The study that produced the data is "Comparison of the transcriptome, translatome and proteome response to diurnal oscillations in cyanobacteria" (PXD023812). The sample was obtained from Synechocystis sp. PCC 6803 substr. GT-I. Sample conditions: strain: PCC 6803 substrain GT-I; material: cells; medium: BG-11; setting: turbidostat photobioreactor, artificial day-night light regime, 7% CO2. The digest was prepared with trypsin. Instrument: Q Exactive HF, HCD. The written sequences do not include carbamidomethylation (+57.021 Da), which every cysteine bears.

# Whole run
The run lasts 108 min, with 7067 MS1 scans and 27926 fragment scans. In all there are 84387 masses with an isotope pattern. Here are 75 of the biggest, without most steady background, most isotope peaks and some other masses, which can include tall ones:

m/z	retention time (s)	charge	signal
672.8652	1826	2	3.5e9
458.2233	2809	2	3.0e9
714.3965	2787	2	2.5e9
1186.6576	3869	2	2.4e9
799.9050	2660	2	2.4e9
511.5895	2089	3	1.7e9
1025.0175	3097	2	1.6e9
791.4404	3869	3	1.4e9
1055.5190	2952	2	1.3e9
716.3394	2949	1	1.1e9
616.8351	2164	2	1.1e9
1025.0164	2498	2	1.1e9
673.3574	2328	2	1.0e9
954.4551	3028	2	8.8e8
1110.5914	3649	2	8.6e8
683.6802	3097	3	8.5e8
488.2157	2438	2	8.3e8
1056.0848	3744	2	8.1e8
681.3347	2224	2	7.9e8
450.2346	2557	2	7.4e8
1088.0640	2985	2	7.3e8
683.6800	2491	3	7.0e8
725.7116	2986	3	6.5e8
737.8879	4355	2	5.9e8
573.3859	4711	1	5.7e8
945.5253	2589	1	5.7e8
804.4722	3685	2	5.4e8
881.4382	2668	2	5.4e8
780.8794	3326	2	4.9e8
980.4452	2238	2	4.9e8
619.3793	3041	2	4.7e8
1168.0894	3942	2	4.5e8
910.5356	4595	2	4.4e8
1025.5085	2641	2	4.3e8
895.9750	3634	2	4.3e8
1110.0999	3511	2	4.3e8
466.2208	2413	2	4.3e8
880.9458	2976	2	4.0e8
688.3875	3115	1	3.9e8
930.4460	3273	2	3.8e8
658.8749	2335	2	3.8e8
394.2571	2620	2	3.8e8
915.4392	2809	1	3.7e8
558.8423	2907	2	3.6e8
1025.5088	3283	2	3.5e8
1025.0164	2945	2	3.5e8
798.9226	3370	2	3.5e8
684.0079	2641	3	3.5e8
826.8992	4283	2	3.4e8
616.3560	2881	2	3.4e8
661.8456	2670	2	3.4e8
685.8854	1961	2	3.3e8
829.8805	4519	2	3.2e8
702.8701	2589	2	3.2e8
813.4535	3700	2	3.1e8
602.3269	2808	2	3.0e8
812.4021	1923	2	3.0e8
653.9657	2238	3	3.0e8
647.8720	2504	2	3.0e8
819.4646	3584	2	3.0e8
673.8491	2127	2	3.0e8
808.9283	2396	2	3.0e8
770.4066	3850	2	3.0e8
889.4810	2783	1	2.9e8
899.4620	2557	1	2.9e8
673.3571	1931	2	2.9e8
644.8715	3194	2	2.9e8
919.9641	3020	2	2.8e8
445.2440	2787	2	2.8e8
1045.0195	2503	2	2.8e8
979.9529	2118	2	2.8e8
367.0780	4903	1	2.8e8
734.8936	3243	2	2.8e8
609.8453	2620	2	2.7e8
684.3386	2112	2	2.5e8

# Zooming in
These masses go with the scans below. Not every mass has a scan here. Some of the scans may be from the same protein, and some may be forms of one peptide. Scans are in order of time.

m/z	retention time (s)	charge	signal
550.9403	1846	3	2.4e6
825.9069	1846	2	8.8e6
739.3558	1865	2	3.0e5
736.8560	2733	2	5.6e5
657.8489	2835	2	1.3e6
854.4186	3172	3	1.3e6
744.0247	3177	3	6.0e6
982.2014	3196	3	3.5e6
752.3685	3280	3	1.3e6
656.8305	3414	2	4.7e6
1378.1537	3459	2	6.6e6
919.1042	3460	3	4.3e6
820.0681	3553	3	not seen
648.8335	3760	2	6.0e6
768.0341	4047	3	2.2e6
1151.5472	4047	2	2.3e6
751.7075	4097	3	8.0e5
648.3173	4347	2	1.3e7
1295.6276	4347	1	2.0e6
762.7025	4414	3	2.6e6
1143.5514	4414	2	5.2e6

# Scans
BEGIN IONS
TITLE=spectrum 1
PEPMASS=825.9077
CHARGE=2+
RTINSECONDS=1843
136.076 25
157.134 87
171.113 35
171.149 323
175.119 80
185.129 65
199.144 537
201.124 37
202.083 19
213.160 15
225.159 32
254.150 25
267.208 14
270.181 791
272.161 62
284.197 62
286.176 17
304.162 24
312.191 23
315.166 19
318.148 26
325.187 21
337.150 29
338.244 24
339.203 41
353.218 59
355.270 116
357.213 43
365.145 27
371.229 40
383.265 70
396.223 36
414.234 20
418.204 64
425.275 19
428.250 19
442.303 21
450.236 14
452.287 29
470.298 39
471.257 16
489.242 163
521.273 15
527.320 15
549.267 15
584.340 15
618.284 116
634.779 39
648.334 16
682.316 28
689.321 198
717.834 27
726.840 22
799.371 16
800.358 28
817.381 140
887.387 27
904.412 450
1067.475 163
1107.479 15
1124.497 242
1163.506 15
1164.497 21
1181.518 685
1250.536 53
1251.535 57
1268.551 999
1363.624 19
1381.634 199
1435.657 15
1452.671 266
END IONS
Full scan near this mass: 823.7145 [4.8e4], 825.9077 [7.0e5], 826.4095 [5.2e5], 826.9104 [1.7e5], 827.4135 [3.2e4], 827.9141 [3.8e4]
Putative peptide: VVALSGGYSQAEANER
Assignment confidence: 0.99
Alternatives: -
Identified fragments:
| m/z | ion |
|---|---|
| 1268.55 | y(12) |
| 270.18 | b(3) |
| 1181.52 | y(11) |
| 199.14 | b(2) |
| 904.41 | y(8) |
| 171.15 | a(2) |
| 1452.67 | y(14) |
| 1124.50 | y(10) |
| 1381.63 | y(13) |
| 689.32 | y(6) |
| 489.24 | y(4) |
| 1067.48 | y(9) |
| 817.38 | y(7) |
| 618.28 | y(5) |
| 355.27 | a(4) |
| 157.13 | internal AL-CO |
| 175.12 | y(1) |
| 383.27 | b(4) |
| 185.13 | internal AL |
| 418.20 | y(3) |
| 284.20 | internal VAL |
| 272.16 | internal ALS |
| 1251.54 | y(12)-NH3 |
| 1250.54 | y(12)-H2O |
| 371.23 | internal VALS |
| 634.78 | y(12)++ |
| 470.30 | b(5) |
| 201.12 | internal LS |
| 171.11 | internal VA |
| 452.29 | b(5)-H2O |
| 800.36 | y(7)-NH3 |
| 682.32 | y(13)-H2O++ |
| 365.15 | internal SGGY |
| 887.39 | y(8)-NH3 |
| 717.83 | y(14)-H2O++ |
| 254.15 | internal ALS-H2O |
| 136.08 | immonium Y |
| 304.16 | y(2) |
| 726.84 | y(14)++ |
| 1164.50 | y(11)-NH3 |
| 442.30 | a(5) |
| 202.08 | internal SGG |
| 1363.62 | y(13)-H2O |
| 315.17 | internal LSGG |
| 799.37 | y(7)-H2O |
| 1435.66 | y(14)-NH3 |
| 527.32 | b(6) |
| 584.34 | b(7) |
| 1163.51 | y(11)-H2O |
| 1107.48 | y(10)-NH3 |

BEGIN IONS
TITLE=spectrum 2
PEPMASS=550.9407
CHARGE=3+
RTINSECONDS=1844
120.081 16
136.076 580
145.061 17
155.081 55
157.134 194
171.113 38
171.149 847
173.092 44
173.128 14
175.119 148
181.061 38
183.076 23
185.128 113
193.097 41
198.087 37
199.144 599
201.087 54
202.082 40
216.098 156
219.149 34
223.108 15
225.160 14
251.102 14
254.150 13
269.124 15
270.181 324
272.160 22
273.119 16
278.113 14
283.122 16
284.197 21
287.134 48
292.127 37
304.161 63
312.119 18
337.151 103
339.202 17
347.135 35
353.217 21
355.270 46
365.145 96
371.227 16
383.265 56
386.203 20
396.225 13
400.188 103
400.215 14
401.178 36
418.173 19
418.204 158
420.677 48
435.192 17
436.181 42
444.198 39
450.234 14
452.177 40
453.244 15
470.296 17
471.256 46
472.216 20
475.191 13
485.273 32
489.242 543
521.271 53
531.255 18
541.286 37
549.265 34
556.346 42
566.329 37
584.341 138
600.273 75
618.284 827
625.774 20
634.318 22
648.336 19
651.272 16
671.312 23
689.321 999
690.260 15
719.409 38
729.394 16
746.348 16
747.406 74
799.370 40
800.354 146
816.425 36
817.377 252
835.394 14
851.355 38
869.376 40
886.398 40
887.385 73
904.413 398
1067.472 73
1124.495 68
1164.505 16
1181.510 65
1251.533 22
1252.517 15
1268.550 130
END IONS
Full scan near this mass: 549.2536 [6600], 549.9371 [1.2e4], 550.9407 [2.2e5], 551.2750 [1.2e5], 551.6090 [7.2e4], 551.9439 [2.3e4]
Same neutral mass as scan 1, at another charge and at about the same time. Recurring here: scan 1's y(5), y(6), y(7), y(8), y(9), y(10), y(11) and y(12).
Putative peptide: VVALSGGYSQAEANER
Assignment confidence: 0.99
Alternatives: -
Identified fragments:
| m/z | ion |
|---|---|
| 689.32 | y(6) |
| 171.15 | a(2) |
| 618.28 | y(5) |
| 199.14 | b(2) |
| 136.08 | immonium Y |
| 489.24 | y(4) |
| 904.41 | y(8) |
| 270.18 | b(3) |
| 817.38 | y(7) |
| 157.13 | internal AL-CO |
| 418.20 | y(3) |
| 216.10 | internal SQ |
| 175.12 | y(1) |
| 800.35 | y(7)-NH3 |
| 584.34 | b(7) |
| 1268.55 | y(12) |
| 185.13 | internal AL |
| 365.15 | internal SGGY |
| 600.27 | y(5)-H2O |
| 747.41 | b(8) |
| 887.39 | y(8)-NH3 |
| 1067.47 | y(9) |
| 1124.50 | y(10) |
| 1181.51 | y(11) |
| 304.16 | y(2) |
| 383.27 | b(4) |
| 201.09 | internal AE |
| 287.13 | y(2)-NH3 |
| 355.27 | a(4) |
| 173.09 | internal AE-CO |
| 556.35 | a(7) |
| 436.18 | internal GYSQ |
| 202.08 | internal SGG |
| 799.37 | y(7)-H2O |
| 886.40 | y(8)-H2O |
| 444.20 | y(8)-NH3++ |
| 719.41 | a(8) |
| 171.11 | internal VA |
| 566.33 | b(7)-H2O |
| 198.09 | internal SQ-H2O |
| 816.43 | b(9)-H2O |
| 401.18 | y(3)-NH3 |
| 671.31 | y(6)-H2O |
| 183.08 | internal AE-H2O |
| 272.16 | internal ALS |
| 1251.53 | y(12)-NH3 |
| 284.20 | internal VAL |
| 472.22 | y(4)-NH3 |
| 625.77 | y(12)-H2O++ |
| 470.30 | b(5) |
| 145.06 | internal SG |
| 371.23 | internal VALS |
| 729.39 | b(8)-H2O |
| 223.11 | internal YS-CO |
| 251.10 | internal YS |
| 278.11 | internal GGY |
| 254.15 | internal ALS-H2O |

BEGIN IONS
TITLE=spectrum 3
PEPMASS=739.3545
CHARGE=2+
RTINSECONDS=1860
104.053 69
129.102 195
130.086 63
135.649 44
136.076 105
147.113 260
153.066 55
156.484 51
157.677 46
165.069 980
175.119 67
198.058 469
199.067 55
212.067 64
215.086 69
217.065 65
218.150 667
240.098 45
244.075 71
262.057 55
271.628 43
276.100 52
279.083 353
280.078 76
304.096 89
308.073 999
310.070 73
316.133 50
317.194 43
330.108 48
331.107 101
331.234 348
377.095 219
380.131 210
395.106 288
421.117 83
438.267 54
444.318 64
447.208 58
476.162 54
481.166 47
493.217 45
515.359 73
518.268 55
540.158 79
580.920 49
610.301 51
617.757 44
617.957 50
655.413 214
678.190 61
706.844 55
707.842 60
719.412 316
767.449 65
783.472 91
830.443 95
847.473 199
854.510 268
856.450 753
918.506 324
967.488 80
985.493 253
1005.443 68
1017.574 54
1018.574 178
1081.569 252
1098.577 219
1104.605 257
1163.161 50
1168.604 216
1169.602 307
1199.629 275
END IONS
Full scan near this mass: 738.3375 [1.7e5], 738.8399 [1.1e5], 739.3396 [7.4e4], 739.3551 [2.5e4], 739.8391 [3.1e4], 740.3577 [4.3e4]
Putative peptide: MM[+15.9949]TLEPNQEQLK
Assignment confidence: 0.70
Alternatives: M[+15.9949]MTLEPNQEQLK [0.20]
Identified fragments (first sequence):
| m/z | ion |
|---|---|
| 856.45 | y(7) |
| 279.08 | b(2) |
| 1199.63 | y(10) |
| 147.11 | y(1) |
| 985.49 | y(8) |
| 1098.58 | y(9) |
| 380.13 | b(3) |
| 129.10 | y(1)-H2O |
| 967.49 | y(8)-H2O |
| 215.09 | b(2)-CH4SO |
| 104.05 | immonium M |
| 130.09 | y(1)-NH3 |
| 316.13 | b(3)-CH4SO |
| 493.22 | b(4) |

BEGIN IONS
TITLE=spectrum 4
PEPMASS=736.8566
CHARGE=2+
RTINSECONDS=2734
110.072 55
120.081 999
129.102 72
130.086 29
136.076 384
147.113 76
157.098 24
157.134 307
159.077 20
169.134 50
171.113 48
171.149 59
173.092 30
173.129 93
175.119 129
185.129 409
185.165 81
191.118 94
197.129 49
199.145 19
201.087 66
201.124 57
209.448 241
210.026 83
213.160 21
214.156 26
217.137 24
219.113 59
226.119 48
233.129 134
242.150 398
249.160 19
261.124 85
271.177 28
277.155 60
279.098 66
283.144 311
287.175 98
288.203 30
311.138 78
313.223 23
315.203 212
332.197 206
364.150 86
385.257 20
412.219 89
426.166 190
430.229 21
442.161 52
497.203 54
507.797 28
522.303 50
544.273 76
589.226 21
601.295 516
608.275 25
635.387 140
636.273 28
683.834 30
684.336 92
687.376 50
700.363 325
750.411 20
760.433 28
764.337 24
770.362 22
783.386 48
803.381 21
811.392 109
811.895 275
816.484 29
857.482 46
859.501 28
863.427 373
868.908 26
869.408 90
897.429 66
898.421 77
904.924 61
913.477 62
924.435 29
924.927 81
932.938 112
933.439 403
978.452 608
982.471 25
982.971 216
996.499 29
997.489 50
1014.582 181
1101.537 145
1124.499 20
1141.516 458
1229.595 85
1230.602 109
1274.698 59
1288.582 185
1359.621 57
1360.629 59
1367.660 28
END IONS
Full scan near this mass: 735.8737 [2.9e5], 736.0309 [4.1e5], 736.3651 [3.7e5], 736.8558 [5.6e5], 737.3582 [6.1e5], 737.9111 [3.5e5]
Putative peptide: LAFYDYVGNS[+27.9949]PAK
Assignment confidence: 0.90
Alternatives: -
Identified fragments:
| m/z | ion |
|---|---|
| 120.08 | immonium F |
| 978.45 | y(9) |
| 601.30 | y(6) |
| 1141.52 | y(10) |
| 185.13 | b(2) |
| 136.08 | immonium Y |
| 863.43 | y(8) |
| 700.36 | y(7) |
| 283.14 | internal FY-CO |
| 157.13 | a(2) |
| 315.20 | y(3) |
| 332.20 | b(3) |
| 426.17 | internal FYD |
| 1288.58 | y(11) |
| 191.12 | internal AF-CO |
| 412.22 | y(4)-H2O |
| 311.14 | internal FY |
| 147.11 | y(1) |
| 544.27 | y(5) |
| 129.10 | y(1)-H2O |
| 279.10 | internal YD |
| 1360.63 | y(12) isotope |
| 219.11 | internal AF |
| 1359.62 | y(12) |
| 201.12 | y(2)-NH3 |
| 497.20 | internal AFYD |
| 442.16 | internal YDY |
| 130.09 | y(1)-NH3 |
| 157.10 | internal VG |
| 430.23 | y(4) |
| 589.23 | internal FYDY |
| 1124.50 | y(10)-NH3 |

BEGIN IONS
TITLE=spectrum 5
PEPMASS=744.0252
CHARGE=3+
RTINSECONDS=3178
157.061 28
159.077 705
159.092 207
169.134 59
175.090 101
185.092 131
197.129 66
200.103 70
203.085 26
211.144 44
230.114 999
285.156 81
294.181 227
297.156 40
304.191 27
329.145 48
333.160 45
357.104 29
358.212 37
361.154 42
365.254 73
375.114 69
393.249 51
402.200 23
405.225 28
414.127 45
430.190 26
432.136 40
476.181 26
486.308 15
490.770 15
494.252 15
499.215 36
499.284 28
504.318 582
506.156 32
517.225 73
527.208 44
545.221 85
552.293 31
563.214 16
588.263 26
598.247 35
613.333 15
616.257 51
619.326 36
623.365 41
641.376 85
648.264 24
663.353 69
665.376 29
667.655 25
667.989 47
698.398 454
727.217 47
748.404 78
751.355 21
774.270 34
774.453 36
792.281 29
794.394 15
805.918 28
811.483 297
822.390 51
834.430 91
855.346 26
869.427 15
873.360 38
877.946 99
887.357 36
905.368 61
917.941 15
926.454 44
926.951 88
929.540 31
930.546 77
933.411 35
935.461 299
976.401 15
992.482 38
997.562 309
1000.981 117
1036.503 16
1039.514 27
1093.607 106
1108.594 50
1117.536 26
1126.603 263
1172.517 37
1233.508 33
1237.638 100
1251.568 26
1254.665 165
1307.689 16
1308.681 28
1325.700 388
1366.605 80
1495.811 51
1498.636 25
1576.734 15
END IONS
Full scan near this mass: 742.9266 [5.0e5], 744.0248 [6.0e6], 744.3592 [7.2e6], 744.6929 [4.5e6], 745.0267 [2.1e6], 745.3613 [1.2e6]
Putative peptide: TGAMN[+0.9840]SGDGIAQEWIGHPIFK
Assignment confidence: 0.99
Alternatives: -
Identified fragments:
| m/z | ion |
|---|---|
| 230.11 | b(3) |
| 159.08 | b(2) |
| 504.32 | y(4) |
| 698.40 | y(6) |
| 1325.70 | y(11) |
| 997.56 | y(8) |
| 935.46 | y(17)++ |
| 811.48 | y(7) |
| 1126.60 | y(9) |
| 294.18 | y(2) |
| 159.09 | immonium W |
| 1254.67 | y(10) |
| 1000.98 | y(18)++ |
| 175.09 | internal AM-CO |
| 1237.64 | y(10)-NH3 |
| 877.95 | y(16)++ |
| 834.43 | y(15)++ |
| 926.95 | y(17)-NH3++ |
| 641.38 | y(5) |
| 748.40 | y(13)++ |
| 200.10 | internal AQ |
| 663.35 | y(11)++ |
| 375.11 | internal N[+0.9840]SGD |
| 905.37 | b(10) |
| 1495.81 | y(13) |
| 1108.59 | y(9)-H2O |
| 329.15 | internal AQE |
| 667.99 | y(18)+++ isotope |
| 333.16 | a(4) |
| 926.45 | y(17)-H2O++ |
| 211.14 | internal PI |
| 361.15 | b(4) |
| 358.21 | internal PIF |
| 887.36 | b(10)-H2O |
| 619.33 | y(10)-NH3++ |
| 774.27 | b(9)-H2O |
| 1233.51 | b(13) |
| 792.28 | b(9) |
| 1308.68 | y(11)-NH3 |
| 405.23 | internal IGHP |
| 499.28 | y(8)++ |
| 805.92 | y(14)++ |
| 476.18 | b(5) |
| 203.09 | internal AM |
| 667.66 | y(18)+++ |
| 1036.50 | y(19)++ |
| 1307.69 | y(11)-H2O |
| 563.21 | b(6) |
| 490.77 | y(8)-NH3++ |
| 976.40 | b(11) |
| 486.31 | y(4)-H2O |
| 494.25 | internal WIGH |
| 869.43 | y(16)-NH3++ |

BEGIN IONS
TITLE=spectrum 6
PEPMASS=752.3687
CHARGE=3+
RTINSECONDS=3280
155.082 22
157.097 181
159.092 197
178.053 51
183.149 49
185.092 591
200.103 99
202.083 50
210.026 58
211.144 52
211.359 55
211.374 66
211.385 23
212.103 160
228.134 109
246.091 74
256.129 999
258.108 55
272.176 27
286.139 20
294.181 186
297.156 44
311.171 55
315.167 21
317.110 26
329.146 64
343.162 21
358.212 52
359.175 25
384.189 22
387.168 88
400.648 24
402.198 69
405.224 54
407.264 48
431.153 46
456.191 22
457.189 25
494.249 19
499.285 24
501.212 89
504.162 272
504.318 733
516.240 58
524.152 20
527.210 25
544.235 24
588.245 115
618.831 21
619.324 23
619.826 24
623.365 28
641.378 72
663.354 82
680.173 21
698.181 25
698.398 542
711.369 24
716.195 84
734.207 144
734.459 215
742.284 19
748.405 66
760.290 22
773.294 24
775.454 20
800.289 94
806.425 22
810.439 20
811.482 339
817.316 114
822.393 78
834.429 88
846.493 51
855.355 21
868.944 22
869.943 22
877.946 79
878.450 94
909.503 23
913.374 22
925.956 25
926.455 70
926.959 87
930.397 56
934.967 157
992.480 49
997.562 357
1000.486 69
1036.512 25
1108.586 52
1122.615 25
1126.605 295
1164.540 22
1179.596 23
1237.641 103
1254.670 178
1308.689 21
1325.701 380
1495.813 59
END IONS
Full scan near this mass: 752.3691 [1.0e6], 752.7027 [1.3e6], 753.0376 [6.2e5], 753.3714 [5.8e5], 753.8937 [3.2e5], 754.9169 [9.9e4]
Compared with scan 5, the neutral mass is about 25.03 Da heavier. Recurring here: that scan's y(9), y(10), y(11), y(11)++, y(13), y(13)++, y(15)++ and y(16)++. Shifted by that mass: that scan's b(5) to 501.21, b(6) to 588.25, b(9) to 817.32, b(10) to 930.40.
Putative peptide: [+26.0157]-TGAMNSGDGIAQEWIGHPIFK
Assignment confidence: 0.85
Alternatives: -
Identified fragments:
| m/z | ion |
|---|---|
| 256.13 | b(3) |
| 504.32 | y(4) |
| 185.09 | b(2) |
| 698.40 | y(6) |
| 1325.70 | y(11) |
| 997.56 | y(8) |
| 811.48 | y(7) |
| 1126.61 | y(9) |
| 159.09 | immonium W |
| 294.18 | y(2) |
| 157.10 | a(2) |
| 1254.67 | y(10) |
| 934.97 | y(17)++ |
| 588.25 | b(6) |
| 817.32 | b(9) |
| 228.13 | a(3) |
| 1237.64 | y(10)-NH3 |
| 200.10 | internal AQ |
| 878.45 | y(16)++ isotope |
| 800.29 | b(9)-NH3 |
| 501.21 | b(5) |
| 387.17 | b(4) |
| 834.43 | y(15)++ |
| 926.96 | y(17)-NH3++ isotope |
| 663.35 | y(11)++ |
| 877.95 | y(16)++ |
| 246.09 | internal MN |
| 641.38 | y(5) |
| 926.46 | y(17)-NH3++ |
| 1000.49 | y(18)++ |
| 748.41 | y(13)++ |
| 329.15 | internal AQE |
| 1495.81 | y(13) |
| 930.40 | b(10) |
| 258.11 | internal QE |
| 405.22 | internal IGHP |
| 211.14 | internal PI |
| 1108.59 | y(9)-H2O |
| 358.21 | internal PIF |
| 202.08 | internal NS |
| 183.15 | internal PI-CO |
| 407.26 | y(3) |
| 317.11 | internal SGDG |
| 925.96 | y(17)-H2O++ |
| 359.18 | a(4) |
| 499.29 | y(8)++ |
| 619.83 | y(10)-NH3++ isotope |
| 619.32 | y(10)-NH3++ |
| 913.37 | b(10)-NH3 |
| 760.29 | b(8) |
| 868.94 | y(16)-H2O++ |
| 618.83 | y(10)-H2O++ |
| 343.16 | internal GDGI |
| 286.14 | internal DGI |
| 742.28 | b(8)-H2O |
| 494.25 | internal WIGH |

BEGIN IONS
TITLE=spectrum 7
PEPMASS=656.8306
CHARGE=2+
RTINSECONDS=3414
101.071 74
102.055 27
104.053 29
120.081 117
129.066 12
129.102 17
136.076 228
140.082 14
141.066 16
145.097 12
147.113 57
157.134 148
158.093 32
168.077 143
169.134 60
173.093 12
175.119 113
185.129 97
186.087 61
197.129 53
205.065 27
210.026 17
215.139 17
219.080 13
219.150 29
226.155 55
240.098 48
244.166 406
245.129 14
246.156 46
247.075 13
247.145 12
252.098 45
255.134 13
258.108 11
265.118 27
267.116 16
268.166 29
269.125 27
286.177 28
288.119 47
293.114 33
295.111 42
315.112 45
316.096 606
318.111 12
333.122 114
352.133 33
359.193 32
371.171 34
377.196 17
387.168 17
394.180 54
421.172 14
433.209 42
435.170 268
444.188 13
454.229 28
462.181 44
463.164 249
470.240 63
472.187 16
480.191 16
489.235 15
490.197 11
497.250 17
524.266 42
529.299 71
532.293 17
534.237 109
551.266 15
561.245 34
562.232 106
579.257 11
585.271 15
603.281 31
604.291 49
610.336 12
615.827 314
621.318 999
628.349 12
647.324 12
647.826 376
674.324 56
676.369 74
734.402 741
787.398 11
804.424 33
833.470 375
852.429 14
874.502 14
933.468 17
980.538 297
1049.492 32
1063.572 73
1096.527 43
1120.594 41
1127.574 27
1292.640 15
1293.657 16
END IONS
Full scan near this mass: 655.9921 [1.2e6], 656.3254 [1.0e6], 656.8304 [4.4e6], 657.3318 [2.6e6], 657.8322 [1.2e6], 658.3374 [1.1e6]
Putative peptide: QGM[+15.9949]FVLPFMAR
Assignment confidence: 0.99
Alternatives: -
Identified fragments:
| m/z | ion |
|---|---|
| 621.32 | y(5) |
| 734.40 | y(6) |
| 316.10 | b(3)-NH3 |
| 647.83 | precursor-H2O++ |
| 833.47 | y(7) |
| 980.54 | y(8) |
| 463.16 | b(4)-NH3 |
| 168.08 | b(2)-H2O |
| 120.08 | immonium F |
| 333.12 | b(3) |
| 175.12 | y(1) |
| 562.23 | b(5)-NH3 |
| 101.07 | a(1) |
| 1063.57 | y(9)-CH4SO |
| 186.09 | b(2) |
| 394.18 | internal M[+15.9949]FV |
| 604.29 | y(5)-NH3 |
| 246.16 | y(2) |
| 315.11 | b(3)-H2O |
| 462.18 | b(4)-H2O |
| 524.27 | y(4) |
| 295.11 | internal M[+15.9949]F |
| 1120.59 | y(10)-CH4SO |
| 561.25 | b(5)-H2O |
| 352.13 | internal GM[+15.9949]F |
| 1049.49 | b(9)-H2O |
| 158.09 | a(2) |
| 359.19 | y(6)-NH3++ |
| 104.05 | immonium M |
| 219.15 | internal FV-CO |
| 205.07 | internal GM[+15.9949] |
| 269.13 | b(3)-CH4SO |
| 1127.57 | y(9) |
| 377.20 | y(3) |
| 480.19 | b(4) |
| 267.12 | internal M[+15.9949]F-CO |
| 551.27 | a(5) |
| 245.13 | internal PF |
| 247.15 | internal FV |
| 628.35 | b(6)-CH4SO |
| 579.26 | b(5) |

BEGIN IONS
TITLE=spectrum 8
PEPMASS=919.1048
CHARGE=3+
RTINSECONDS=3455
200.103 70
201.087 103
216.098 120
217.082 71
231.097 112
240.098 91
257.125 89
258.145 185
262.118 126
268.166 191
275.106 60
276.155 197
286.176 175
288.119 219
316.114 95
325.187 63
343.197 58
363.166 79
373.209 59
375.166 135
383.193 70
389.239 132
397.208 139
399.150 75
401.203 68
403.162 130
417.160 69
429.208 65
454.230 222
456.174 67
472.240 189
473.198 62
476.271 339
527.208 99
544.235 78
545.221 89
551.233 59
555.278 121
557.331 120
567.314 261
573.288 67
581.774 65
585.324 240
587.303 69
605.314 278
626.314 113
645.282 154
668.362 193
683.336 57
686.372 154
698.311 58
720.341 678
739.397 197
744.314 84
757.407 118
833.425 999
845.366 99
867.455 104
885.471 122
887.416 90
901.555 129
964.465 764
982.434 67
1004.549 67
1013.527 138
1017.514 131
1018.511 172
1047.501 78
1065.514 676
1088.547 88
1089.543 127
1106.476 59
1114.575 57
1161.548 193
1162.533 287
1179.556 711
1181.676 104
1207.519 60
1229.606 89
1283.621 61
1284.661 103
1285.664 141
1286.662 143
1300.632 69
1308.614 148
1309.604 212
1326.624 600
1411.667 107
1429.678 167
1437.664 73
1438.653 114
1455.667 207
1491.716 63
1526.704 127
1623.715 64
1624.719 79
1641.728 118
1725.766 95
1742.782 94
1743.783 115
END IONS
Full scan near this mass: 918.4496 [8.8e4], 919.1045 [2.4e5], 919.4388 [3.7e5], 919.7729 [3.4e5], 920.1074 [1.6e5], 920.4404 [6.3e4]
Putative peptide: ALTEGLTAQQTDAEFNTMLDESIEK
Assignment confidence: 0.99
Alternatives: -
Identified fragments:
| m/z | ion |
|---|---|
| 833.43 | y(7) |
| 964.47 | y(8) |
| 1179.56 | y(10) |
| 720.34 | y(6) |
| 1065.51 | y(9) |
| 1326.62 | y(11) |
| 476.27 | y(4) |
| 1162.53 | y(10)-NH3 |
| 605.31 | y(5) |
| 567.31 | b(6)-H2O |
| 585.32 | b(6) |
| 454.23 | b(5)-H2O |
| 288.12 | internal TEG |
| 1309.60 | y(11)-NH3 |
| 1455.67 | y(12) |
| 276.16 | y(2) |
| 739.40 | b(8)-H2O |
| 668.36 | b(7)-H2O |
| 1161.55 | y(10)-H2O |
| 268.17 | b(3)-H2O |
| 472.24 | b(5) |
| 258.15 | y(2)-H2O |
| 286.18 | b(3) |
| 1429.68 | b(14) |
| 686.37 | b(7) |
| 1308.61 | y(11)-H2O |
| 397.21 | b(4)-H2O |
| 1013.53 | b(10) |
| 389.24 | y(3) |
| 1526.70 | y(13) |
| 262.12 | internal FN |
| 885.47 | b(9) |
| 557.33 | a(6) |
| 216.10 | internal NT |
| 757.41 | b(8) |
| 1641.73 | y(14) |
| 1743.78 | y(15) isotope |
| 231.10 | internal TE |
| 1411.67 | b(14)-H2O |
| 867.46 | b(9)-H2O |
| 201.09 | internal AE |
| 316.11 | internal DAE |
| 1725.77 | y(15)-NH3 |
| 1742.78 | y(15) |
| 257.13 | internal QQ |
| 1229.61 | b(12) |
| 1624.72 | y(14)-H2O isotope |
| 363.17 | internal FNT |
| 1047.50 | y(9)-H2O |
| 1437.66 | y(12)-H2O |
| 217.08 | internal TD |
| 200.10 | internal AQ |
| 587.30 | y(5)-H2O |
| 417.16 | internal TDAE |
| 1300.63 | b(13) |
| 401.20 | internal LTEG |
| 581.77 | y(10)-NH3++ |
| 429.21 | internal TAQQ |
| 1623.72 | y(14)-H2O |
| 473.20 | internal QQTD |
| 1283.62 | b(13)-NH3 |
| 343.20 | internal GLTA |
| 1114.58 | b(11) |

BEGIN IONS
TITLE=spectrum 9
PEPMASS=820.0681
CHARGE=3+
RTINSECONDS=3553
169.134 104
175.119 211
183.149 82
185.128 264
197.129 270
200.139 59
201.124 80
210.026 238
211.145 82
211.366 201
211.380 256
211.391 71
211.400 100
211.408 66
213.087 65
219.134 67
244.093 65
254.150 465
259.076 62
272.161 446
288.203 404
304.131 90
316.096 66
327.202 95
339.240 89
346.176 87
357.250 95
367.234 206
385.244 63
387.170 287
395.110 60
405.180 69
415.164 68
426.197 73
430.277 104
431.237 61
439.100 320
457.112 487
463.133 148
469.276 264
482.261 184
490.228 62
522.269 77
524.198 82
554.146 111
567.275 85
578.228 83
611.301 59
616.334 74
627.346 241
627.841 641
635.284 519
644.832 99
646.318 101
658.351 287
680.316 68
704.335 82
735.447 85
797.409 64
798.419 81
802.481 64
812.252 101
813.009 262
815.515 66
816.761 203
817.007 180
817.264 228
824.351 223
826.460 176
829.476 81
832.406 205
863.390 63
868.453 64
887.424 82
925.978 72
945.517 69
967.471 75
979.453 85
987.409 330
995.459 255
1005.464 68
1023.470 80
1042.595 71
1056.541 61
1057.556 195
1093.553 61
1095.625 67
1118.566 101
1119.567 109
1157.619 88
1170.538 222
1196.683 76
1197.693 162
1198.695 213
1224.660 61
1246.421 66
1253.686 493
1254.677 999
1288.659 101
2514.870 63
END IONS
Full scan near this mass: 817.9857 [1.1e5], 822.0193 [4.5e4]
Putative peptide: RMPNFFETFPVIM[+15.9949]TDADGVVR
Assignment confidence: 0.90
Alternatives: -
Identified fragments:
| m/z | ion |
|---|---|
| 1170.54 | b(9) |
| 175.12 | y(1) |
| 430.28 | y(4) |
| 646.32 | b(5) |
| 1288.66 | y(12) |
| 644.83 | y(12)++ |
| 979.45 | y(9) |
| 1023.47 | b(8) |
| 1005.46 | b(8)-H2O |
| 490.23 | y(9)++ |
| 1224.66 | y(12)-CH4SO |

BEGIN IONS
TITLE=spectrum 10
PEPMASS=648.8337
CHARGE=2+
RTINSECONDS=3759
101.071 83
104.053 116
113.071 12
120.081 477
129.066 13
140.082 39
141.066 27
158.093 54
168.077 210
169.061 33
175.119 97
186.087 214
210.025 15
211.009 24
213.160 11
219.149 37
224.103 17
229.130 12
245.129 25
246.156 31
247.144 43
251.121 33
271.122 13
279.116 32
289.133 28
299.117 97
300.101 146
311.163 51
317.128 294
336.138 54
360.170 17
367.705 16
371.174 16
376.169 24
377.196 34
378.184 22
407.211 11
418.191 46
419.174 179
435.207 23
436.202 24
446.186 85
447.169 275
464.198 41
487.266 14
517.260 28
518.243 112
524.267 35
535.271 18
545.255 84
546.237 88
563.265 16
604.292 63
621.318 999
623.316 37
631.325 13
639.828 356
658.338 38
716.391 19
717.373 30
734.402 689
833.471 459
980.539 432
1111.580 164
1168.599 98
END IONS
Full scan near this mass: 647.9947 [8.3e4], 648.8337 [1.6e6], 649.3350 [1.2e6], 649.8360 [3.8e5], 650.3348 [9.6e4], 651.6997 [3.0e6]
Against scan 7, this peptide measures about 15.99 Da lighter. Shared peaks include that scan's y(1), y(2), y(3), y(4), y(5), y(6), y(7) and y(8). Moved by the same mass: that scan's b(3) to 317.13, b(4) to 464.20, b(5) to 563.27, y(9) to 1111.58.
Putative peptide: QGMFVLPFMAR
Assignment confidence: 0.99
Alternatives: -
Identified fragments:
| m/z | ion |
|---|---|
| 621.32 | y(5) |
| 734.40 | y(6) |
| 120.08 | immonium F |
| 833.47 | y(7) |
| 980.54 | y(8) |
| 639.83 | precursor-H2O++ |
| 317.13 | b(3) |
| 447.17 | b(4)-NH3 |
| 186.09 | b(2) |
| 168.08 | b(2)-H2O |
| 1111.58 | y(9) |
| 300.10 | b(3)-NH3 |
| 104.05 | immonium M |
| 1168.60 | y(10) |
| 299.12 | b(3)-H2O |
| 175.12 | y(1) |
| 546.24 | b(5)-NH3 |
| 446.19 | b(4)-H2O |
| 545.26 | b(5)-H2O |
| 101.07 | a(1) |
| 604.29 | y(5)-NH3 |
| 158.09 | a(2) |
| 336.14 | internal GMF |
| 311.16 | y(5)++ |
| 247.14 | internal FV |
| 464.20 | b(4) |
| 658.34 | b(6)-H2O |
| 219.15 | internal FV-CO |
| 524.27 | y(4) |
| 377.20 | y(3) |
| 169.06 | b(2)-NH3 |
| 251.12 | internal MF-CO |
| 279.12 | internal MF |
| 246.16 | y(2) |
| 717.37 | y(6)-NH3 |
| 289.13 | a(3) |
| 245.13 | internal PF |
| 436.20 | a(4) |
| 376.17 | internal PFM |
| 435.21 | internal GMFV |
| 378.18 | internal MFV |
| 535.27 | a(5) |
| 360.17 | y(3)-NH3 |
| 367.71 | y(6)++ |
| 563.27 | b(5) |
| 229.13 | y(2)-NH3 |
| 213.16 | internal VL |

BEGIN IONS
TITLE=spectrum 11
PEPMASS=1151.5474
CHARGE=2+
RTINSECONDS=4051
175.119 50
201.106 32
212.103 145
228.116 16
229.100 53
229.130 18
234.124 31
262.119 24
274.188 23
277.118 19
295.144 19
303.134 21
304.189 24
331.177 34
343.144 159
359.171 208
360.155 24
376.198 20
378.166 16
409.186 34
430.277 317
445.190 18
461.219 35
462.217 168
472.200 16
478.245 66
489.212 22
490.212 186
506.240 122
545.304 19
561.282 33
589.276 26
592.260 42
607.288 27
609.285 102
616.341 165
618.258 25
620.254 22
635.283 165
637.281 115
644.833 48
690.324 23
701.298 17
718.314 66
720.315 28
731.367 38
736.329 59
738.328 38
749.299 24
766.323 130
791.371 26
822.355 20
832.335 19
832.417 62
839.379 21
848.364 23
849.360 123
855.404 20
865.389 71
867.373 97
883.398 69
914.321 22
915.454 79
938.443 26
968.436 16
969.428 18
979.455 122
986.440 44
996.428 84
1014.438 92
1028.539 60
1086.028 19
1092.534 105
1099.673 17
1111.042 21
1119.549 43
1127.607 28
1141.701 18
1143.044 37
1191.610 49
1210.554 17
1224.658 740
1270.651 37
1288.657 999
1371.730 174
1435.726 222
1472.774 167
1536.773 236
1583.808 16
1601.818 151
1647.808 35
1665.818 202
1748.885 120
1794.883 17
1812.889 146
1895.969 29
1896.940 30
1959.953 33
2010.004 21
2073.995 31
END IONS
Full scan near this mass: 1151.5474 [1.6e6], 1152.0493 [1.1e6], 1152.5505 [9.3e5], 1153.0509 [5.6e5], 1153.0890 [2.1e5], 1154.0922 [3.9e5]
Relative to scan 9, the neutral mass is about 156.10 Da lighter. Recurring here: scan 9's y(1), y(4), y(9), y(12) and y(12)++. Shifted by that mass: scan 9's b(5) to 490.21 (b(4) here), b(8) to 867.37 (b(7) here), b(9) to 1014.44 (b(8) here).
Putative peptide: MPNFFETFPVIM[+15.9949]TDADGVVR
Assignment confidence: 0.99
Alternatives: -
Identified fragments:
| m/z | ion |
|---|---|
| 1288.66 | y(12) |
| 1224.66 | y(12)-CH4SO |
| 430.28 | y(4) |
| 1536.77 | y(14) |
| 1435.73 | y(13) |
| 359.17 | internal PNF |
| 1665.82 | y(15) |
| 490.21 | b(4) |
| 1371.73 | y(13)-CH4SO |
| 462.22 | a(4) |
| 1472.77 | y(14)-CH4SO |
| 616.34 | y(6) |
| 635.28 | internal PNFFE |
| 343.14 | b(3) |
| 1601.82 | y(15)-CH4SO |
| 1812.89 | y(16) |
| 212.10 | internal PN |
| 766.32 | b(6) |
| 849.36 | b(7)-H2O |
| 979.46 | y(9) |
| 506.24 | internal PNFF |
| 1748.89 | y(16)-CH4SO |
| 637.28 | b(5) |
| 1092.53 | y(10) |
| 609.29 | a(5) |
| 867.37 | b(7) |
| 1014.44 | b(8) |
| 996.43 | b(8)-H2O |
| 915.45 | y(9)-CH4SO |
| 832.42 | y(8) |
| 1028.54 | y(10)-CH4SO |
| 736.33 | internal PNFFET |
| 229.10 | b(2) |
| 175.12 | y(1) |
| 1191.61 | y(11) |
| 644.83 | y(12)++ |
| 986.44 | a(8) |
| 1119.55 | precursor-CH4SO++ |
| 738.33 | a(6) |
| 731.37 | y(7) |
| 1143.04 | precursor-NH3++ |
| 1270.65 | y(12)-H2O |
| 1647.81 | y(15)-H2O |
| 409.19 | internal NFF |
| 1959.95 | y(17) |
| 201.11 | a(2) |
| 234.12 | internal NF-CO |
| 2074.00 | y(18) |
| 1127.61 | y(11)-CH4SO |
| 360.16 | internal FET-H2O |
| 262.12 | internal NF |
| 749.30 | b(6)-NH3 |
| 274.19 | y(2) |
| 620.25 | b(5)-NH3 |
| 839.38 | a(7) |
| 2010.00 | y(18)-CH4SO |
| 545.30 | y(5) |
| 1086.03 | y(19)++ |
| 295.14 | internal FF |
| 277.12 | internal FE |
| 1210.55 | b(10) |
| 1794.88 | y(16)-H2O |
| 378.17 | internal FET |
| 472.20 | b(4)-H2O |

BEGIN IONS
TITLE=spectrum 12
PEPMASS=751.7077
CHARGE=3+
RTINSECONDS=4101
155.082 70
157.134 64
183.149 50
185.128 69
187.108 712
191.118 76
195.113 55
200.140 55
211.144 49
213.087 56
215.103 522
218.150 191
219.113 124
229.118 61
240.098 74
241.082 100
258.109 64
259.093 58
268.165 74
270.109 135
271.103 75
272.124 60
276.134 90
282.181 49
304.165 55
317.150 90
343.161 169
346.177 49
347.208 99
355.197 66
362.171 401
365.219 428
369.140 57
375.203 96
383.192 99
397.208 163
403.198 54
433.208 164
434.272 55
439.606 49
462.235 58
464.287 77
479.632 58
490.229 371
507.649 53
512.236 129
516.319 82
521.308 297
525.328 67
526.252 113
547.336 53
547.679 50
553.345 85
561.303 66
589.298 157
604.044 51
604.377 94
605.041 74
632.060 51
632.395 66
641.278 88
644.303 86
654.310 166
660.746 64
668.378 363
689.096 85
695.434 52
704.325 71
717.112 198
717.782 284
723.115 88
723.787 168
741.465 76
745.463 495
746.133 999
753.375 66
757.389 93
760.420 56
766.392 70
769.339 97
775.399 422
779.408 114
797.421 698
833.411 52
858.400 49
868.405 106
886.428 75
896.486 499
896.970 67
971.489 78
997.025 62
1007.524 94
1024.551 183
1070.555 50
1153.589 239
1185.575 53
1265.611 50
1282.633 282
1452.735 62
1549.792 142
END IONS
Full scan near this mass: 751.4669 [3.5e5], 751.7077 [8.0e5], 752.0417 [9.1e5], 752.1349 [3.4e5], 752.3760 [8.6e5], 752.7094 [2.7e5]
Putative peptide: DVFAGVDPGLEEQVEFGVFAK
Assignment confidence: 0.99
Alternatives: -
Identified fragments:
| m/z | ion |
|---|---|
| 187.11 | a(2) |
| 797.42 | y(7) |
| 215.10 | b(2) |
| 896.49 | y(8) |
| 365.22 | y(3) |
| 775.40 | y(14)++ |
| 362.17 | b(3) |
| 490.23 | b(5) |
| 668.38 | y(6) |
| 521.31 | y(5) |
| 1282.63 | y(11) |
| 1153.59 | y(10) |
| 218.15 | y(2) |
| 1024.55 | y(9) |
| 343.16 | internal AGVD |
| 654.31 | internal PGLEEQ |
| 433.21 | b(4) |
| 397.21 | internal PGLE |
| 589.30 | b(6) |
| 1549.79 | y(14) |
| 270.11 | internal DPG |
| 219.11 | internal FA |
| 779.41 | y(7)-H2O |
| 526.25 | internal PGLEE |
| 241.08 | internal EE-H2O |
| 383.19 | internal DPGL |
| 347.21 | y(3)-H2O |
| 375.20 | internal VFAG |
| 1007.52 | y(9)-NH3 |
| 276.13 | internal FAG |
| 971.49 | b(10) |
| 464.29 | y(4) |
| 191.12 | internal FA-CO |
| 240.10 | internal EQ-H2O |
| 268.17 | internal PGL |
| 704.33 | b(7) |
| 155.08 | internal PG |
| 766.39 | y(14)-H2O++ |
| 561.30 | a(6) |
| 258.11 | internal EQ |
| 1452.74 | y(13) |
| 229.12 | internal VE |
| 272.12 | internal GVD |
| 259.09 | internal EE |
| 462.24 | a(5) |
| 213.09 | internal DP |
| 200.14 | y(2)-H2O |
| 304.17 | internal FGV |
| 1265.61 | y(11)-NH3 |
| 858.40 | b(9) |

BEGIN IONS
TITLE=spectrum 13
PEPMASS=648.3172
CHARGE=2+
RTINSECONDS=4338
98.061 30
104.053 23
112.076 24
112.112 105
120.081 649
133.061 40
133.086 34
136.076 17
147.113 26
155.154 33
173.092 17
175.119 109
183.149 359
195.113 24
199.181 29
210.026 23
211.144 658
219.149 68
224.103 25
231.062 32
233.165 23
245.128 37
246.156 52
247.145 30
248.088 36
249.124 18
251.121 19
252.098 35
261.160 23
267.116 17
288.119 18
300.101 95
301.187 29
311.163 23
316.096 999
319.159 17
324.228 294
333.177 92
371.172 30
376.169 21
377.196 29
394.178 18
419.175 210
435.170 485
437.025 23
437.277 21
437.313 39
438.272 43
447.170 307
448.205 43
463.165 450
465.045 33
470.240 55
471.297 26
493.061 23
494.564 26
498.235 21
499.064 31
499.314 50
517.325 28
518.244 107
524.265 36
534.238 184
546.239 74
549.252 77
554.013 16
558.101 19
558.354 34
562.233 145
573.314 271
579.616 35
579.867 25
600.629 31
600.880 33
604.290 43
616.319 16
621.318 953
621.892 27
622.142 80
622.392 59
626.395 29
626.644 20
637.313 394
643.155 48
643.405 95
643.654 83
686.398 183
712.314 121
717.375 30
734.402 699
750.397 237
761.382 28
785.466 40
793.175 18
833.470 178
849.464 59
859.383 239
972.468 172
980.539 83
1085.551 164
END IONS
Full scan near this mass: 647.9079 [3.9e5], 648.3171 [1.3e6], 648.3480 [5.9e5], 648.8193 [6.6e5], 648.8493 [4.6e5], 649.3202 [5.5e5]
Relative to scan 7, the neutral mass is about 17.03 Da lighter. Recurring here: that scan's y(1), y(2), y(3), y(4), y(5), y(6), y(7) and y(8). Moved by the same mass: that scan's b(3) to 316.10, b(4) to 463.17, b(5) to 562.23.
Putative peptide: [-17.0265]-QGM[+15.9949]FVLPFMAR
Assignment confidence: 0.99
Alternatives: -
Identified fragments:
| m/z | ion |
|---|---|
| 316.10 | b(3) |
| 621.32 | y(5) |
| 734.40 | y(6) |
| 120.08 | immonium F |
| 435.17 | a(4) |
| 463.17 | b(4) |
| 534.24 | a(5) |
| 833.47 | y(7) |
| 562.23 | b(5) |
| 175.12 | y(1) |
| 980.54 | y(8) |
| 246.16 | y(2) |
| 604.29 | y(5)-NH3 |
| 524.27 | y(4) |
| 252.10 | b(3)-CH4SO |
| 717.38 | y(6)-NH3 |
| 377.20 | y(3) |
| 104.05 | immonium M |
| 311.16 | y(5)++ |
| 376.17 | internal PFM |
| 498.24 | b(5)-CH4SO |
| 394.18 | internal M[+15.9949]FV |
| 616.32 | precursor-CH4SO++ |

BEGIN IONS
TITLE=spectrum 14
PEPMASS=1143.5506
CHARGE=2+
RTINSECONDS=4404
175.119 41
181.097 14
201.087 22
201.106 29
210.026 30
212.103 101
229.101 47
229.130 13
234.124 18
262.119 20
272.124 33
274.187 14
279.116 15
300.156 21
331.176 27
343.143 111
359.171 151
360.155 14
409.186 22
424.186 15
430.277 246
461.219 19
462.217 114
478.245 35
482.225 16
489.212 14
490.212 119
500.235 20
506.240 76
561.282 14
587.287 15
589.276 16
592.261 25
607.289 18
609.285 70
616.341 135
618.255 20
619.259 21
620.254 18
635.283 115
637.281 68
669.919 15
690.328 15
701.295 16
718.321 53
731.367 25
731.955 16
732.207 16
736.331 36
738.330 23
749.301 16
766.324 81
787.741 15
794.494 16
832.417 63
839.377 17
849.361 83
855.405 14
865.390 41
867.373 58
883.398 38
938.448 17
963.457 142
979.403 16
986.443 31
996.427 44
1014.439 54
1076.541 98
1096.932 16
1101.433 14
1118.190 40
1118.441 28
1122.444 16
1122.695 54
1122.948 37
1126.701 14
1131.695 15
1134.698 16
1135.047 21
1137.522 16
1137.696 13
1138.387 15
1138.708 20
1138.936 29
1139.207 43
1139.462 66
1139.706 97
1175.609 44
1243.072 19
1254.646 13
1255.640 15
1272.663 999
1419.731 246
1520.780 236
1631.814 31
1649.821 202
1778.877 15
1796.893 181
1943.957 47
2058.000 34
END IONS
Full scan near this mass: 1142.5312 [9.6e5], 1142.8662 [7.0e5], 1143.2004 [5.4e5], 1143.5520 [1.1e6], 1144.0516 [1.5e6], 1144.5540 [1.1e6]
Against scan 11, this peptide measures about 15.99 Da lighter. Shared peaks include scan 11's b(7), b(8), y(1), y(2), y(4), y(6), y(7) and y(8). Moved by the same mass: scan 11's y(9) to 963.46, y(10) to 1076.54, y(11) to 1175.61, y(12) to 1272.66, y(13) to 1419.73.
Putative peptide: MPNFFETFPVIMTDADGVVR
Assignment confidence: 0.99
Alternatives: -
Identified fragments:
| m/z | ion |
|---|---|
| 1272.66 | y(12) |
| 1419.73 | y(13) |
| 430.28 | y(4) |
| 1520.78 | y(14) |
| 1649.82 | y(15) |
| 1796.89 | y(16) |
| 359.17 | internal PNF |
| 963.46 | y(9) |
| 616.34 | y(6) |
| 490.21 | b(4) |
| 635.28 | internal PNFFE |
| 462.22 | a(4) |
| 343.14 | b(3) |
| 212.10 | internal PN |
| 1076.54 | y(10) |
| 849.36 | b(7)-H2O |
| 766.32 | b(6) |
| 506.24 | internal PNFF |
| 609.29 | a(5) |
| 637.28 | b(5) |
| 832.42 | y(8) |
| 867.37 | b(7) |
| 1014.44 | b(8) |
| 1943.96 | y(17) |
| 229.10 | b(2) |
| 1175.61 | y(11) |
| 996.43 | b(8)-H2O |
| 175.12 | y(1) |
| 736.33 | internal PNFFET |
| 2058.00 | y(18) |
| 272.12 | internal DGV |
| 1631.81 | y(15)-H2O |
| 986.44 | a(8) |
| 201.11 | a(2) |
| 731.37 | y(7) |
| 738.33 | a(6) |
| 409.19 | internal NFF |
| 1135.05 | precursor-NH3++ |
| 262.12 | internal NF |
| 234.12 | internal NF-CO |
| 620.25 | b(5)-NH3 |
| 839.38 | a(7) |
| 749.30 | b(6)-NH3 |
| 424.19 | internal FFE |
| 1778.88 | y(16)-H2O |
| 1255.64 | y(12)-NH3 |
| 274.19 | y(2) |
| 1254.65 | y(12)-H2O |

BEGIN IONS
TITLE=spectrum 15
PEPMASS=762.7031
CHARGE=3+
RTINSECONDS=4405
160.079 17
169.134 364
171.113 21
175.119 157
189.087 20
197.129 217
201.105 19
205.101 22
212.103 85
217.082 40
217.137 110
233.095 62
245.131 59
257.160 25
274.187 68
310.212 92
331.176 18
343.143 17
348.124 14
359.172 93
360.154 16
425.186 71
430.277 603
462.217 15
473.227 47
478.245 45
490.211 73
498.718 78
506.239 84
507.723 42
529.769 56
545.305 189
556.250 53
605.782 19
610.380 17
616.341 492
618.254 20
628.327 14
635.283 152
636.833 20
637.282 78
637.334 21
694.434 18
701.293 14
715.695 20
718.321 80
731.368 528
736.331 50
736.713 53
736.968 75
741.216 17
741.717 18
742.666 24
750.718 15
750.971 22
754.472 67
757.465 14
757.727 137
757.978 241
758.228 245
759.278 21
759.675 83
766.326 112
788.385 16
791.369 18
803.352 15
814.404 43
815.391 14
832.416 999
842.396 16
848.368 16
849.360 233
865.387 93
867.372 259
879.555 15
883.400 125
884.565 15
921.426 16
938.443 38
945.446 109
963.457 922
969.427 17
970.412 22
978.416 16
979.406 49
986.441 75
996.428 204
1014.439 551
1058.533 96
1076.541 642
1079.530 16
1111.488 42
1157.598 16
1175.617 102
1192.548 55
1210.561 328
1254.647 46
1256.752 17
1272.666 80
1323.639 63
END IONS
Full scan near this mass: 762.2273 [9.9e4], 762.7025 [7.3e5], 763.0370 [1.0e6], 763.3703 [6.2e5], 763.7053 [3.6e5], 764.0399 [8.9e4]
Same neutral mass as scan 14, in a different charge state and at about the same time. The peaks in common include scan 14's y(4), y(6), y(7), y(8), y(9), y(10), y(11) and y(12).
Putative peptide: MPNFFETFPVIMTDADGVVR
Assignment confidence: 0.98
Alternatives: -
Identified fragments:
| m/z | ion |
|---|---|
| 832.42 | y(8) |
| 963.46 | y(9) |
| 1076.54 | y(10) |
| 430.28 | y(4) |
| 1014.44 | b(8) |
| 731.37 | y(7) |
| 616.34 | y(6) |
| 169.13 | internal PV-CO |
| 1210.56 | b(10) |
| 867.37 | b(7) |
| 849.36 | b(7)-H2O |
| 197.13 | internal PV |
| 996.43 | b(8)-H2O |
| 545.31 | y(5) |
| 175.12 | y(1) |
| 635.28 | internal PNFFE |
| 766.33 | b(6) |
| 217.14 | internal IM-CO |
| 945.45 | y(9)-H2O |
| 1175.62 | y(11) |
| 1058.53 | y(10)-H2O |
| 359.17 | internal PNF |
| 310.21 | internal PVI |
| 212.10 | internal PN |
| 506.24 | internal PNFF |
| 1272.67 | y(12) |
| 637.28 | b(5) |
| 986.44 | a(8) |
| 490.21 | b(4) |
| 274.19 | y(2) |
| 1323.64 | b(11) |
| 233.10 | internal MT |
| 245.13 | internal IM |
| 529.77 | y(10)-H2O++ |
| 1192.55 | b(10)-H2O |
| 736.33 | internal PNFFET |
| 473.23 | y(9)-H2O++ |
| 1254.65 | y(12)-H2O |
| 814.40 | y(8)-H2O |
| 1111.49 | b(9) |
| 217.08 | internal TD |
| 257.16 | y(2)-NH3 |
| 205.10 | internal MT-CO |
| 637.33 | y(12)++ isotope |
| 636.83 | y(12)++ |
| 189.09 | internal TD-CO |
| 201.11 | a(2) |
| 343.14 | b(3) |
| 1157.60 | y(11)-H2O |
| 462.22 | a(4) |
| 815.39 | y(8)-NH3 |
| 628.33 | y(12)-NH3++ |
| 348.12 | internal MTD |

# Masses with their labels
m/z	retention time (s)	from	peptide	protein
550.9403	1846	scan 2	VVALSGGYSQAEANER	fda
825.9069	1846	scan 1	VVALSGGYSQAEANER	fda
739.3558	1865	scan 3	MM[+15.9949]TLEPNQEQLK (site uncertain)	fda
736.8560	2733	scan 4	LAFYDYVGNS[+27.9949]PAK	psbB
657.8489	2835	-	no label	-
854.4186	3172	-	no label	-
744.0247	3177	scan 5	TGAMN[+0.9840]SGDGIAQEWIGHPIFK	psbB
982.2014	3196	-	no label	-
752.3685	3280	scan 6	[+26.0157]-TGAMNSGDGIAQEWIGHPIFK	psbB
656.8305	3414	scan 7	QGM[+15.9949]FVLPFMAR	psbB
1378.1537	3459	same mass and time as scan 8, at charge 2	ALTEGLTAQQTDAEFNTMLDESIEK	fda
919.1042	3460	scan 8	ALTEGLTAQQTDAEFNTMLDESIEK	fda
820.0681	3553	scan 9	RMPNFFETFPVIM[+15.9949]TDADGVVR	psbB
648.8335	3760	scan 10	QGMFVLPFMAR	psbB
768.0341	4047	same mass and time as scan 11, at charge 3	MPNFFETFPVIM[+15.9949]TDADGVVR	psbB
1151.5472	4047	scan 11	MPNFFETFPVIM[+15.9949]TDADGVVR	psbB
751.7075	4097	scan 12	DVFAGVDPGLEEQVEFGVFAK	psbB
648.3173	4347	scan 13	[-17.0265]-QGM[+15.9949]FVLPFMAR	psbB
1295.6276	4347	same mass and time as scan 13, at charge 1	[-17.0265]-QGM[+15.9949]FVLPFMAR	psbB
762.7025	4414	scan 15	MPNFFETFPVIMTDADGVVR	psbB
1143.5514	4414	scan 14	MPNFFETFPVIMTDADGVVR	psbB

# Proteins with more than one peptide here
- Scans 1, 2, 3 and 8: 3 peptides of Fructose-bisphosphate aldolase class 1 (fda, P74309). These scans cover residues 1-12, 240-255 and 269-293 of its 300 residues.
- Scans 4, 5, 6, 7, 9, 10, 11, 12, 13, 14 and 15: 6 peptides of Photosystem II CP47 reaction center protein (psbB, P05429). These scans cover residues 58-68, 309-321, 327-347, 358-378 and 477-497 of its 507 residues.